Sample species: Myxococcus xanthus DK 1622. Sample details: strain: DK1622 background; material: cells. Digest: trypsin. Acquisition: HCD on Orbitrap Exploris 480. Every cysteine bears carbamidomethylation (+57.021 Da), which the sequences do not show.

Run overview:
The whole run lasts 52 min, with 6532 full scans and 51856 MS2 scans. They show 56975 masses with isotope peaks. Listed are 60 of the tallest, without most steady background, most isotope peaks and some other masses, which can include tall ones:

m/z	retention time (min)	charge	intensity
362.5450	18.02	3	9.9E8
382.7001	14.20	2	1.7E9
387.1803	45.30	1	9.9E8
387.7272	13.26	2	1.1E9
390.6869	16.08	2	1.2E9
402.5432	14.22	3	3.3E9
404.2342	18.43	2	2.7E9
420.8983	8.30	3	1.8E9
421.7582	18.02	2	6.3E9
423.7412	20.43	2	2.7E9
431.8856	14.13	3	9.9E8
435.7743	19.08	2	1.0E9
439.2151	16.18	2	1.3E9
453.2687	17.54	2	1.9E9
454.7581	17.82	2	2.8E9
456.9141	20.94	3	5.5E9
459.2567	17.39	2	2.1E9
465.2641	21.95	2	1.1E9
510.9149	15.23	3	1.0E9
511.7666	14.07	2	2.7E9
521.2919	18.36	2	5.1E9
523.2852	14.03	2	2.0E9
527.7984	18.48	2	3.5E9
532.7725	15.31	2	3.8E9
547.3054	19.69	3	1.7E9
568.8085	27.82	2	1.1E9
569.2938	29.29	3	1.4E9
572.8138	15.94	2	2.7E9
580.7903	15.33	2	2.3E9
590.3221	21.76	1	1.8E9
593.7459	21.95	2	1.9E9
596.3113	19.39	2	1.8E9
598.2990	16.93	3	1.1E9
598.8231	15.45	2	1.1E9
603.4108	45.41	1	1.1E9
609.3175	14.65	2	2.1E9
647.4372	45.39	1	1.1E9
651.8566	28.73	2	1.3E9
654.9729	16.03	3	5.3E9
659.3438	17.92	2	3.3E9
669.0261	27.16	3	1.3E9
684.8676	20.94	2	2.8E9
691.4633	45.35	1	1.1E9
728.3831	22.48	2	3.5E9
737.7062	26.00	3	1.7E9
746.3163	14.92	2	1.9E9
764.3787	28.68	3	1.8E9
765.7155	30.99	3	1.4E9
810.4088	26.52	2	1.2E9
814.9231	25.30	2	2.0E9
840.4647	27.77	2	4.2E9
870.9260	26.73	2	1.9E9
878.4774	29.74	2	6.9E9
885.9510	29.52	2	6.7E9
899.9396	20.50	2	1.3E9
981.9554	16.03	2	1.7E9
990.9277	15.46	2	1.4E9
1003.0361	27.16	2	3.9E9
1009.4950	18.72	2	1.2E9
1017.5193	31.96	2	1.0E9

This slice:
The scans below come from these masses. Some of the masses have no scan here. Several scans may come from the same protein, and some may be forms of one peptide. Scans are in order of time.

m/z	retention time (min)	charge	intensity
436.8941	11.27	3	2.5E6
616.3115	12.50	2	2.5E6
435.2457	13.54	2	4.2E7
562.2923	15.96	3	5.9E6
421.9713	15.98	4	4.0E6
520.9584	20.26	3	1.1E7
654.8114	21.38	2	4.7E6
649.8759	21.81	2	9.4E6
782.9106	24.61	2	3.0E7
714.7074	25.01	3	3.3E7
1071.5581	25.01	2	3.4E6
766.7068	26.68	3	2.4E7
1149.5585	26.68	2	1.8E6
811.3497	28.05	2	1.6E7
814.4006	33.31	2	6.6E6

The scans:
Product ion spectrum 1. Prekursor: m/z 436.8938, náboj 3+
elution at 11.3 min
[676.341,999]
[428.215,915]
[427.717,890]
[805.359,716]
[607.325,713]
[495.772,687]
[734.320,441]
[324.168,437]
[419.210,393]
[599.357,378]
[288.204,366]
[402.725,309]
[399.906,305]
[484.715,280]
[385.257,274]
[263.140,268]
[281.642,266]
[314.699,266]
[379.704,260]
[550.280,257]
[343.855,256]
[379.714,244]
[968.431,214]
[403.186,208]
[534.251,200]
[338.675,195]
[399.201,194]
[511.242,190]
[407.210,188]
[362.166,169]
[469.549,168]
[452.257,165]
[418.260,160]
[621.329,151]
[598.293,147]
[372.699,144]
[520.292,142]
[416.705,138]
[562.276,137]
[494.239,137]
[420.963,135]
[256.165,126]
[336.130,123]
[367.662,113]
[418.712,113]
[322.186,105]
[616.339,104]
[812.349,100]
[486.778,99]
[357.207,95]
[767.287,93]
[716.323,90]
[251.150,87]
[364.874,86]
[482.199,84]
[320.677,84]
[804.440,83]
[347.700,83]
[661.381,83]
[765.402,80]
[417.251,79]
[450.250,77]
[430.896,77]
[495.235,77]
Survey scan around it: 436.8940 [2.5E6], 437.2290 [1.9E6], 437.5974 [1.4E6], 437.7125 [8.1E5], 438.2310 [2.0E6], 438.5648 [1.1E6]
Sequence: LKVYAGDTHPHA [0.99]
Matched peaks: 281.642 y5++, 324.168 y3, 367.662 y7++, 399.201 y11+++, 403.186 y8++, 430.896 precursor-H2O+++, 484.715 y9++, 534.251 y10++, 562.276 y5, 598.293 y11++, 716.323 y7-H2O, 734.320 y7, 805.359 y8, 968.431 y9

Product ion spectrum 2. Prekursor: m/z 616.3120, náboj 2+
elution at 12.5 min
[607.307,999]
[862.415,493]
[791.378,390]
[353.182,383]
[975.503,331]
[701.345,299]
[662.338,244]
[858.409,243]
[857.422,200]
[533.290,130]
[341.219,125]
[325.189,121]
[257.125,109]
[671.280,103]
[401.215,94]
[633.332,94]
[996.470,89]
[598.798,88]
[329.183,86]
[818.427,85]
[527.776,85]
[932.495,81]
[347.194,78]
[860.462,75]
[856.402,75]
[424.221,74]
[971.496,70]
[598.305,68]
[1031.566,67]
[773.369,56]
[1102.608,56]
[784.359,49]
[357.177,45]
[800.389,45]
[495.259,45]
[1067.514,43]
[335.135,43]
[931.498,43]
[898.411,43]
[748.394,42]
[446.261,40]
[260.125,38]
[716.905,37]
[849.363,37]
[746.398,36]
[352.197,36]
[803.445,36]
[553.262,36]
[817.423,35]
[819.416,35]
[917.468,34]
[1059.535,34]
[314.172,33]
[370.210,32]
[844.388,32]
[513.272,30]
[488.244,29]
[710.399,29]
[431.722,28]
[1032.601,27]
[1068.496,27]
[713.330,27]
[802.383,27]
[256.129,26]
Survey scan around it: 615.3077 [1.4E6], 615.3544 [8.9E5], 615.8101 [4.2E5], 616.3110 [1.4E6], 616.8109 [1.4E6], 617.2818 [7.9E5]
Sequence: QQLAEESVEAK [0.99]
Matched peaks: 257.125 b2, 314.172 int(LAE), 329.183 y3-H2O, 347.194 y3, 352.197 b3-H2O, 353.182 b3-NH3, 370.210 b3, 424.221 b4-NH3, 446.261 y4, 488.244 y9++, 533.290 y5, 553.262 b5-NH3, 607.307 precursor-H2O++, 662.338 y6, 773.369 y7-H2O, 791.378 y7, 862.415 y8, 975.503 y9, 996.470 b9-H2O, 1067.514 b10-H2O, 1068.496 b10-NH3

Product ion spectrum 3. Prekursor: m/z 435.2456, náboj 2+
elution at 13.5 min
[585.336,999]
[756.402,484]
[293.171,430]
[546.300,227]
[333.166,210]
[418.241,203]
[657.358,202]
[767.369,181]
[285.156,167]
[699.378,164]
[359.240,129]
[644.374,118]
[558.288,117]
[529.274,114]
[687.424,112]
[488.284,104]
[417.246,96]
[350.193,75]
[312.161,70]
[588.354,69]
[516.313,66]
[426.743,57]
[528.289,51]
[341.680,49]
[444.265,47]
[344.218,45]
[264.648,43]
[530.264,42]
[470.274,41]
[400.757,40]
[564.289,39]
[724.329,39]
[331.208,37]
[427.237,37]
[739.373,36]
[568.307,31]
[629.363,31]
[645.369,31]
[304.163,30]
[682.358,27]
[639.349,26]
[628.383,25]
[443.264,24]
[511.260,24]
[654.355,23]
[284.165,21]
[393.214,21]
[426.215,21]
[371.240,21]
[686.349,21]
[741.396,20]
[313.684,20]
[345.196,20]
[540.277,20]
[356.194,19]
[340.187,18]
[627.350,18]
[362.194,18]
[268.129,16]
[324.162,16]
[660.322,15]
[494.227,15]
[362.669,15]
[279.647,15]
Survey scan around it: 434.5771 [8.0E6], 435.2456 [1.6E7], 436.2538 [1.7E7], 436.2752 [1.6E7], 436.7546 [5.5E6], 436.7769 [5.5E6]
Sequence: LGNPELAR [0.99]
Matched peaks: 268.129 b3-NH3, 284.165 y5-H2O++, 285.156 b3, 293.171 y5++, 340.187 int(PEL), 341.680 y6-NH3++, 350.193 y6++, 359.240 y3, 470.274 y4-H2O, 488.284 y4, 494.227 b5-NH3, 568.307 y5-NH3, 585.336 y5, 682.358 y6-NH3, 699.378 y6, 739.373 y7-NH3, 756.402 y7
Looks chimeric with: KSQVDVVQSVGR (3+, m/z 434.58): 331.208 y3, 418.241 y4, 443.264 b4, 546.300 y5, 558.288 b5, 645.369 y6, 657.358 b6

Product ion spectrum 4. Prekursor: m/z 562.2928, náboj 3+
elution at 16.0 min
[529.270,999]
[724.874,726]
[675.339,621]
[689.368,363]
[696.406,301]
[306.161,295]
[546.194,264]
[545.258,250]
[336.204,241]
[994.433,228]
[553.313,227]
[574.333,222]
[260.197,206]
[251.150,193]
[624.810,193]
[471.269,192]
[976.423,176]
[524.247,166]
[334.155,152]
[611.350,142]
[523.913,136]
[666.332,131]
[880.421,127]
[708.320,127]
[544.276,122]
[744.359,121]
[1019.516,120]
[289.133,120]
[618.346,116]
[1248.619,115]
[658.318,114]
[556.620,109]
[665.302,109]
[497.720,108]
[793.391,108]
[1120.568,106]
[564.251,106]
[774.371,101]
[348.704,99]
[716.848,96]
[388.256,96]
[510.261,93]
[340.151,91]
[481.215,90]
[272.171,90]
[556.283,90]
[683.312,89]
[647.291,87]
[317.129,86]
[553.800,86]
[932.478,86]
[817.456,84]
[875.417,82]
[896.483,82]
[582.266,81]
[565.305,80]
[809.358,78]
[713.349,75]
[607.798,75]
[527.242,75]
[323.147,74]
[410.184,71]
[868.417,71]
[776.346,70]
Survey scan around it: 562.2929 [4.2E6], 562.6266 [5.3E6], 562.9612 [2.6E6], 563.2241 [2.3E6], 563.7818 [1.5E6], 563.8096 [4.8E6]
Sequence: VHVTGATSDKDWGALK [0.99]
Matched peaks: 260.197 y2, 336.204 b3, 388.256 y4, 510.261 y9++, 529.270 y15+++, 556.283 b11++, 556.620 precursor-NH3+++, 565.305 b6, 574.333 y5, 624.810 y12++, 666.332 y13-H2O++, 675.339 y13++, 689.368 y6, 713.349 b14++, 724.874 y14++, 793.391 y15++, 817.456 y7, 868.417 b9, 932.478 y8, 1019.516 y9, 1120.568 y10, 1248.619 y12

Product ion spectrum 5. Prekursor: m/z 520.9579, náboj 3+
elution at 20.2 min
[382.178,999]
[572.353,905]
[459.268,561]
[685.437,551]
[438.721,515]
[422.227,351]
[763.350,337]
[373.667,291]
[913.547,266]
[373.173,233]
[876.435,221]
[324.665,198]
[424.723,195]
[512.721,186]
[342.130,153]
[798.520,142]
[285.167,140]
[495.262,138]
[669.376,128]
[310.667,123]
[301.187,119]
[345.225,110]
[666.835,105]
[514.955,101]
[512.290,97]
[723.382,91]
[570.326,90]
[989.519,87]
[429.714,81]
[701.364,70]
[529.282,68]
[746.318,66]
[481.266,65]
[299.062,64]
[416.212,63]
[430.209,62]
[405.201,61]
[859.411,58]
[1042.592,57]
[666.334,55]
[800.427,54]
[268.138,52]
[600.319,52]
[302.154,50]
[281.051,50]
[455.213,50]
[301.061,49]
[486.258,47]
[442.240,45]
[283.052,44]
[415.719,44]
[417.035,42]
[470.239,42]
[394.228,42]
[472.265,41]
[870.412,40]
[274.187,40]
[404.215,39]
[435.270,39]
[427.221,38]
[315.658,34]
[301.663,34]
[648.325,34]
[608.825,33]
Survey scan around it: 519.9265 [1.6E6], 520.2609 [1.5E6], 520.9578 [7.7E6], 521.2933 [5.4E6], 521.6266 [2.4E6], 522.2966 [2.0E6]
Sequence: QRHPEDIIINAVR [0.99]
Matched peaks: 268.138 b2-NH3, 274.187 y2, 285.167 b2, 315.658 b5-H2O++, 324.665 b5++, 342.130 int(PED), 345.225 y3, 373.173 b6-H2O++, 373.667 b6-NH3++, 382.178 b6++, 394.228 a3, 404.215 b3-H2O, 405.201 b3-NH3, 422.227 b3, 429.714 b7-H2O++, 430.209 b7-NH3++, 438.721 b7++, 442.240 y4-NH3, 455.213 int(PEDI), 459.268 y4, 486.258 b8-H2O++, 495.262 b8++, 514.955 precursor-H2O+++, 570.326 y10++, 572.353 y5, 600.319 b10-NH3++, 608.825 b10++, 648.325 b5, 685.437 y6, 746.318 b6-NH3, 763.350 b6, 798.520 y7, 859.411 b7-NH3, 876.435 b7, 913.547 y8, 989.519 b8, 1042.592 y9

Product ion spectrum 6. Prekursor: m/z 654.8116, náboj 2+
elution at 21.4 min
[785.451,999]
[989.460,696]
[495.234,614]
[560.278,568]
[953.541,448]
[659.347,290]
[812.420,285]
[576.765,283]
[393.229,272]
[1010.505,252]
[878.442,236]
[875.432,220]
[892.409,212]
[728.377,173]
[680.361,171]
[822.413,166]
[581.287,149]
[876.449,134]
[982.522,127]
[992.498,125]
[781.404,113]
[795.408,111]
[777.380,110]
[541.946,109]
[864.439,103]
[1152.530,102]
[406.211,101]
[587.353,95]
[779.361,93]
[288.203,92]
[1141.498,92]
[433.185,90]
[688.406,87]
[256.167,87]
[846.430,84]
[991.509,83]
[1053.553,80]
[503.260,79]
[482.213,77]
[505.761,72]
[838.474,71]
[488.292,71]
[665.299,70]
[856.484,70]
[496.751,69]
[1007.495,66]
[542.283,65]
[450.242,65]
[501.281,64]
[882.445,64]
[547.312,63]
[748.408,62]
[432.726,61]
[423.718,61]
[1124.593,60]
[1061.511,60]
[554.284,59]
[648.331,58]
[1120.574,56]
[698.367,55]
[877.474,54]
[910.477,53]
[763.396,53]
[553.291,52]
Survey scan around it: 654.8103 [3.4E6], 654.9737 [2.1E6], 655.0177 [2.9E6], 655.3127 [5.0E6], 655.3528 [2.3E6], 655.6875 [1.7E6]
Sequence: GVYPDEEIAGMK [0.99]
Matched peaks: 406.211 y4, 495.234 y9++, 576.765 y10++, 777.380 y7, 892.409 y8, 989.460 y9, 1152.530 y10
Looks chimeric with: LCAHVVTTQPAPTVAELR (3+, m/z 655.02): 288.203 y2, 581.287 b5, 587.353 y5, 781.404 b7, 785.451 y7, 856.484 y8, 882.445 b8, 953.541 y9, 1010.505 b9

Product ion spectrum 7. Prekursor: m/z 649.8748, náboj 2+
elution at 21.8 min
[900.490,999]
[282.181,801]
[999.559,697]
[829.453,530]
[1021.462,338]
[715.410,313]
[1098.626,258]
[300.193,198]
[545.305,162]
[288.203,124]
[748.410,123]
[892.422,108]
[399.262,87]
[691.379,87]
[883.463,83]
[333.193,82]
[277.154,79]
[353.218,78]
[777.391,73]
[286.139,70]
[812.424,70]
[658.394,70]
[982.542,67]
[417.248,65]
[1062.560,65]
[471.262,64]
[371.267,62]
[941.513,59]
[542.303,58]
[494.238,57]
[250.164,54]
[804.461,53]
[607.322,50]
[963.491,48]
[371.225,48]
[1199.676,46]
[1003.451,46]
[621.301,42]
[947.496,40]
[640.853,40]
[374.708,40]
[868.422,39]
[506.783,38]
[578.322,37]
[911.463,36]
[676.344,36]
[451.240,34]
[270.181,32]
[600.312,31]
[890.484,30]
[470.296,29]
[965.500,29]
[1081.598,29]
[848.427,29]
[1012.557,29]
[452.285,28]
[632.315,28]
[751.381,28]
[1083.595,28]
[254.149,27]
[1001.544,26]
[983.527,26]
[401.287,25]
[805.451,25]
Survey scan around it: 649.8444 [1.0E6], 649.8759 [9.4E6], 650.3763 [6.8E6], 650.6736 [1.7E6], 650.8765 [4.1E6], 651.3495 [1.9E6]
Sequence: VTVVANGIQEIR [0.99]
Matched peaks: 270.181 int(VVA), 282.181 b3-H2O, 288.203 y2, 300.193 b3, 371.267 a4, 399.262 b4, 417.248 y3, 452.285 b5-H2O, 470.296 b5, 545.305 y4, 658.394 y5, 715.410 y6, 812.424 y7-NH3, 829.453 y7, 883.463 y8-NH3, 900.490 y8, 999.559 y9, 1081.598 y10-NH3, 1098.626 y10, 1199.676 y11
Looks chimeric with: YIEDTCDLIR (2+, m/z 649.31): 277.154 b2, 401.287 y3, 676.344 y5, 777.391 y6, 892.422 y7, 1021.462 y8

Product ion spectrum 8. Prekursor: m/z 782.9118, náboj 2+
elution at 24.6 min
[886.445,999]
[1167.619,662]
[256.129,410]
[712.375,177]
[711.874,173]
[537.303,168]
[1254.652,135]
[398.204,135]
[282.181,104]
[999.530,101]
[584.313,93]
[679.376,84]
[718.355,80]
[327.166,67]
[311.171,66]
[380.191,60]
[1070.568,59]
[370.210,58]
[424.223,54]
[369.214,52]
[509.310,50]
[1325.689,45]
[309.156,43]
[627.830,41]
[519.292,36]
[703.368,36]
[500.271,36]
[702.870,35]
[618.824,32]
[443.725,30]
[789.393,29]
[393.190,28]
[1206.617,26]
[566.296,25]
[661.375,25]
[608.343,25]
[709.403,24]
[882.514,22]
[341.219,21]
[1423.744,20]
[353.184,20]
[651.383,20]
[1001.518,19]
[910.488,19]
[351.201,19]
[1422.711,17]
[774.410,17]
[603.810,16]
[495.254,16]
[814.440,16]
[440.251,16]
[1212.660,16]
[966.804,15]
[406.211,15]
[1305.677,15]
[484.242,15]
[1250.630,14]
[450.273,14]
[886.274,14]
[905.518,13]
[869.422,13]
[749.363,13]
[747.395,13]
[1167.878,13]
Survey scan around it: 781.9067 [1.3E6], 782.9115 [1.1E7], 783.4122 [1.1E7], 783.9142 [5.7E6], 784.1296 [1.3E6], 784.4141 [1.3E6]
Sequence: AAPASPALPAPVESMR [0.99]
Matched peaks: 256.129 int(PAS), 282.181 int(PAL), 311.171 b4, 327.166 int(APAS), 353.184 int(PASP), 369.214 int(SPAL), 370.210 a5, 380.191 b5-H2O, 393.190 y3, 398.204 b5, 443.725 y8++, 450.273 int(PALPA), 495.254 b6, 500.271 y9++, 537.303 int(PASPAL), 566.296 b7, 584.313 y11++, 618.824 y12-H2O++, 627.830 y12++, 651.383 a8, 679.376 b8, 702.870 y14-H2O++, 703.368 y14-H2O++ isotope, 711.874 y14++, 712.375 y14++ isotope, 718.355 y6, 747.395 y15++, 789.393 y7, 869.422 y8-NH3, 886.445 y8, 999.530 y9, 1070.568 y10, 1167.619 y11, 1254.652 y12, 1325.689 y13

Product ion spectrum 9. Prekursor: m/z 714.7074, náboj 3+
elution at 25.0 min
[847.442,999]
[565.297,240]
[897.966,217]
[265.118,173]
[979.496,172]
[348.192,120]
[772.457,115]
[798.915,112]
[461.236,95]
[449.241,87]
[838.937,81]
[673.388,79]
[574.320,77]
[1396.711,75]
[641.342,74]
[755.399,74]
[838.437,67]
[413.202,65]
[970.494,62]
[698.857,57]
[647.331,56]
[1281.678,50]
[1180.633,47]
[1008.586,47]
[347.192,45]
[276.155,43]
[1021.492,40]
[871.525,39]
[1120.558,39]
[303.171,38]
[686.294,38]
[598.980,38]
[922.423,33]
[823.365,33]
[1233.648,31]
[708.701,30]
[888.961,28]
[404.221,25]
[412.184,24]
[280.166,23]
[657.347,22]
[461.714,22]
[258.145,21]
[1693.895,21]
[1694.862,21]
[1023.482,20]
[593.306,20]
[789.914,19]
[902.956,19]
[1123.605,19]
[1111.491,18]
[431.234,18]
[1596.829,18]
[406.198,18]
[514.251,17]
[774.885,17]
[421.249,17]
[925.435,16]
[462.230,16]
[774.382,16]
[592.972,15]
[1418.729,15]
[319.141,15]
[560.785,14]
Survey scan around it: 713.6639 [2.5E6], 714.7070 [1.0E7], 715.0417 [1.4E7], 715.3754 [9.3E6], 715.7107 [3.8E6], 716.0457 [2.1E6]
Sequence: AIYTPSIDTGDHVVVINAEK [0.99]
Matched peaks: 258.145 y2-H2O, 265.118 int(YT), 276.155 y2, 347.192 y3, 348.192 b3, 413.202 int(PSID), 431.234 b4-H2O, 449.241 b4, 461.236 y4, 514.251 int(PSIDT), 574.320 y5, 598.980 y17+++, 641.342 y12++, 673.388 y6, 698.857 y13++, 708.701 precursor-H2O+++, 755.399 y14++, 772.457 y7, 789.914 y15-H2O++, 798.915 y15++, 838.437 y16-H2O++, 838.937 y16-NH3++, 847.442 y16++, 871.525 y8, 888.961 y17-H2O++, 897.966 y17++, 970.494 y18-H2O++, 979.496 y18++, 1008.586 y9, 1123.605 y10, 1180.633 y11, 1281.678 y12, 1396.711 y13, 1596.829 y15

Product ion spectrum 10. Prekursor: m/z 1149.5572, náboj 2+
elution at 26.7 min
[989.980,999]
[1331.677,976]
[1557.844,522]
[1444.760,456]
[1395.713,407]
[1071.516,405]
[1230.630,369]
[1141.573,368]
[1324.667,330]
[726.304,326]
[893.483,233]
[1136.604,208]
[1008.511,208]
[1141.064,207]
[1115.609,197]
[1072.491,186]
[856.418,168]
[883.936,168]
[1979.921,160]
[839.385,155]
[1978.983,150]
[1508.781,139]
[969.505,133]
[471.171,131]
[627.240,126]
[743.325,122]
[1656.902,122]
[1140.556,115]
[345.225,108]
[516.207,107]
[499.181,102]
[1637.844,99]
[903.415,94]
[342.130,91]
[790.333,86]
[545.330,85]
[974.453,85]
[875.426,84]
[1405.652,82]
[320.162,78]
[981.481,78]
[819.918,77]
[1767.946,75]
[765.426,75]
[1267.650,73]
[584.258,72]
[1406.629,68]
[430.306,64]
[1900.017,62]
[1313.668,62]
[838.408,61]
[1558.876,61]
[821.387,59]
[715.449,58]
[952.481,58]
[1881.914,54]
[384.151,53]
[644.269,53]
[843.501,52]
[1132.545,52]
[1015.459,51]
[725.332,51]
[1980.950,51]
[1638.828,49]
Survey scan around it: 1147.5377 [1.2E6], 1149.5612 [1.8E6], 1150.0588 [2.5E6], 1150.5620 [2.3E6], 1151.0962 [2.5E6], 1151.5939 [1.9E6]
Relative to scan 6, this peptide measures about 989.49 Da heavier. Moved by the same mass, divided by the ion's charge: scan 6's y4 to 1395.713 (y13 here), y8 to 1881.914 (y17 here), y9 to 1978.983 (y18 here), y9++ to 989.980 (y18++ here), y10++ to 1071.516 (y19++ here).
Sequence: GVYPDEEIAGMKDQGSYLGLR [0.99]
Matched peaks: 320.162 b3, 342.130 int(PDE), 345.225 y3, 471.171 int(PDEE), 584.258 int(PDEEI), 765.426 y7, 790.333 b7, 839.385 b16++, 875.426 y16-NH3++, 883.936 y16++, 893.483 y8, 903.415 b8, 974.453 b9, 981.481 y18-NH3++, 989.980 y18++, 1008.511 y9, 1071.516 y19++, 1136.604 y10, 1140.556 precursor-H2O++, 1141.064 precursor-NH3++, 1141.573 precursor-NH3++ isotope, 1267.650 y11, 1324.667 y12, 1395.713 y13, 1405.652 b13, 1508.781 y14, 1637.844 y15, 1881.914 y17, 1978.983 y18

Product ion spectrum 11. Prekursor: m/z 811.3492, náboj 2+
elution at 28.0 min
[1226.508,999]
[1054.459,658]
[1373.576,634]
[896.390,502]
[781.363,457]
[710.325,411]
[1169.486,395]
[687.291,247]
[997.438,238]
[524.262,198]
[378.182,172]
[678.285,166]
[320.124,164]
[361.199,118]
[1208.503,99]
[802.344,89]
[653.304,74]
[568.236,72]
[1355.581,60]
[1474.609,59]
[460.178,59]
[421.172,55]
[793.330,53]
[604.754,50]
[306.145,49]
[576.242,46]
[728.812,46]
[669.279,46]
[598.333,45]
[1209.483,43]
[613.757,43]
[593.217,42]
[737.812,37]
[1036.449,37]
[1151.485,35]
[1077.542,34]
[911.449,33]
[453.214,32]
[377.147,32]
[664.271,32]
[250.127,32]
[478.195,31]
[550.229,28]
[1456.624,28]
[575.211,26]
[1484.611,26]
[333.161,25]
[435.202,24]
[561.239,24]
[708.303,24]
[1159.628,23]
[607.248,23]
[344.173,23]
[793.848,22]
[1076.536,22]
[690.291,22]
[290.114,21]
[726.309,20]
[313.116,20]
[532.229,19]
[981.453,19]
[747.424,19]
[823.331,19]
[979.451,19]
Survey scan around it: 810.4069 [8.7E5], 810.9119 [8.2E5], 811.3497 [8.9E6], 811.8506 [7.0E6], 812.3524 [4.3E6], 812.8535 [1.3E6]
Sequence: FTFGDGTDAGEYWR [0.99]
Matched peaks: 306.145 int(TFG), 320.124 int(FGD), 344.173 y2-NH3, 361.199 y2, 377.147 int(FGDG), 378.182 b3-H2O, 421.172 int(TFGD), 435.202 b4-H2O, 453.214 b4, 524.262 y3, 550.229 b5-H2O, 568.236 b5, 576.242 y10-H2O++, 604.754 y11-H2O++, 607.248 b6-H2O, 613.757 y11++, 653.304 y4, 678.285 y12-H2O++, 687.291 y12++, 708.303 b7-H2O, 710.325 y5, 726.309 b7, 728.812 y13-H2O++, 737.812 y13++, 781.363 y6, 802.344 precursor-H2O++, 823.331 b8-H2O, 896.390 y7, 997.438 y8, 1036.449 y9-H2O, 1054.459 y9, 1151.485 y10-H2O, 1169.486 y10, 1208.503 y11-H2O, 1209.483 y11-NH3, 1226.508 y11, 1373.576 y12, 1456.624 y13-H2O

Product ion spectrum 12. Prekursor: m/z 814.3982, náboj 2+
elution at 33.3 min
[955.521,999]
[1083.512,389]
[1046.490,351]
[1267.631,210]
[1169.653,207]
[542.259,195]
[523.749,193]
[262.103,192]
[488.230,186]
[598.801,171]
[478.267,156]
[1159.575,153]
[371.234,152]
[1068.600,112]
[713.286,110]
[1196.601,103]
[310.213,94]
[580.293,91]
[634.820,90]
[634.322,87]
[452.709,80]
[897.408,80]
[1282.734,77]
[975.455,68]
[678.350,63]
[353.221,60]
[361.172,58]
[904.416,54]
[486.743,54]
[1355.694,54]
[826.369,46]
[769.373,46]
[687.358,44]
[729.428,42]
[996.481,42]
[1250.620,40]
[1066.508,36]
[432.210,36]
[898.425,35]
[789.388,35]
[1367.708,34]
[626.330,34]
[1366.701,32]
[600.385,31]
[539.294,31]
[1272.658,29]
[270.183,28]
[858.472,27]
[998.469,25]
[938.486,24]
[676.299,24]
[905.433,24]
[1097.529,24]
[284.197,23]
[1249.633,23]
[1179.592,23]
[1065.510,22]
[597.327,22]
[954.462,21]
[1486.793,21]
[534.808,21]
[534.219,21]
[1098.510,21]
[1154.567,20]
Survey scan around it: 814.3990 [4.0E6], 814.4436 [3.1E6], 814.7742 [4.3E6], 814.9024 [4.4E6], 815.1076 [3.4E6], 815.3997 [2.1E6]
Sequence: VGITPEGDWQIAVAGD [0.99]
Matched peaks: 262.103 y3, 270.183 b3, 284.197 int(IAV), 353.221 b4-H2O, 361.172 y4, 371.234 b4, 432.210 y5, 597.327 b6, 713.286 int(PEGDWQ), 769.373 b8, 1065.510 b10-H2O, 1083.512 b10, 1196.601 b11, 1249.633 b12-H2O, 1250.620 b12-NH3, 1267.631 b12, 1366.701 b13, 1367.708 b13 isotope
Looks chimeric with: KGGGAPASYDAALLTLPEEQALLR (3+, m/z 814.44): 539.294 b7, 600.385 y5, 626.330 b8, 729.428 y6, 789.388 b9, 858.472 y7, 904.416 b10, 955.521 y8, 975.455 b11, 1046.490 b12, 1068.600 y9, 1159.575 b13, 1169.653 y10, 1272.658 b14, 1282.734 y11, 1486.793 b16

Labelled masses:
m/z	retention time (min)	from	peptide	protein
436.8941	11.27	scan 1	LKVYAGDTHPHA	rplM
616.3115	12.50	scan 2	QQLAEESVEAK	MXAN_1931
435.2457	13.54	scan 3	LGNPELAR	Uncharacterized protein (Q1D208)
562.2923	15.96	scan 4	VHVTGATSDKDWGALK	Uncharacterized protein (Q1D208)
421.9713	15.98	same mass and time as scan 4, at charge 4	VHVTGATSDKDWGALK	Uncharacterized protein (Q1D208)
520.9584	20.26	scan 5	QRHPEDIIINAVR	rplM
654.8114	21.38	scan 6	GVYPDEEIAGMK	Uncharacterized protein (Q1D208)
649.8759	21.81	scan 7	VTVVANGIQEIR	MXAN_1931
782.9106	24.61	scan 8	AAPASPALPAPVESMR	Uncharacterized protein (Q1D208)
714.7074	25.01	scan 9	AIYTPSIDTGDHVVVINAEK	rplM
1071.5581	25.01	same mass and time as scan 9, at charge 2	AIYTPSIDTGDHVVVINAEK	rplM
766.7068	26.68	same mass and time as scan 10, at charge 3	GVYPDEEIAGMKDQGSYLGLR	Uncharacterized protein (Q1D208)
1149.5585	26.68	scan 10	GVYPDEEIAGMKDQGSYLGLR	Uncharacterized protein (Q1D208)
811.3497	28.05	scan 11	FTFGDGTDAGEYWR	Uncharacterized protein (Q1D208)
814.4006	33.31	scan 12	VGITPEGDWQIAVAGD	Uncharacterized protein (Q1D208)

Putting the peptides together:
- Scans 1, 5 and 9: 3 peptides of Large ribosomal subunit protein uL13 (rplM, Q1DAU5). These scans cover residues 47-66, 101-113 and 129-140 of its 151 residues.
- Scans 2 and 7: 2 peptides of Nucleoid-associated protein MXAN_1931 (MXAN_1931, Q1DAZ8). These scans cover residues 25-35 and 41-52 of its 105 residues.
- Scans 3, 4, 6, 8, 10, 11 and 12: 7 peptides of Uncharacterized protein (MXAN_5162, Q1D208). These scans cover residues 142-157, 185-198, 203-210 and 231-283 of its 283 residues.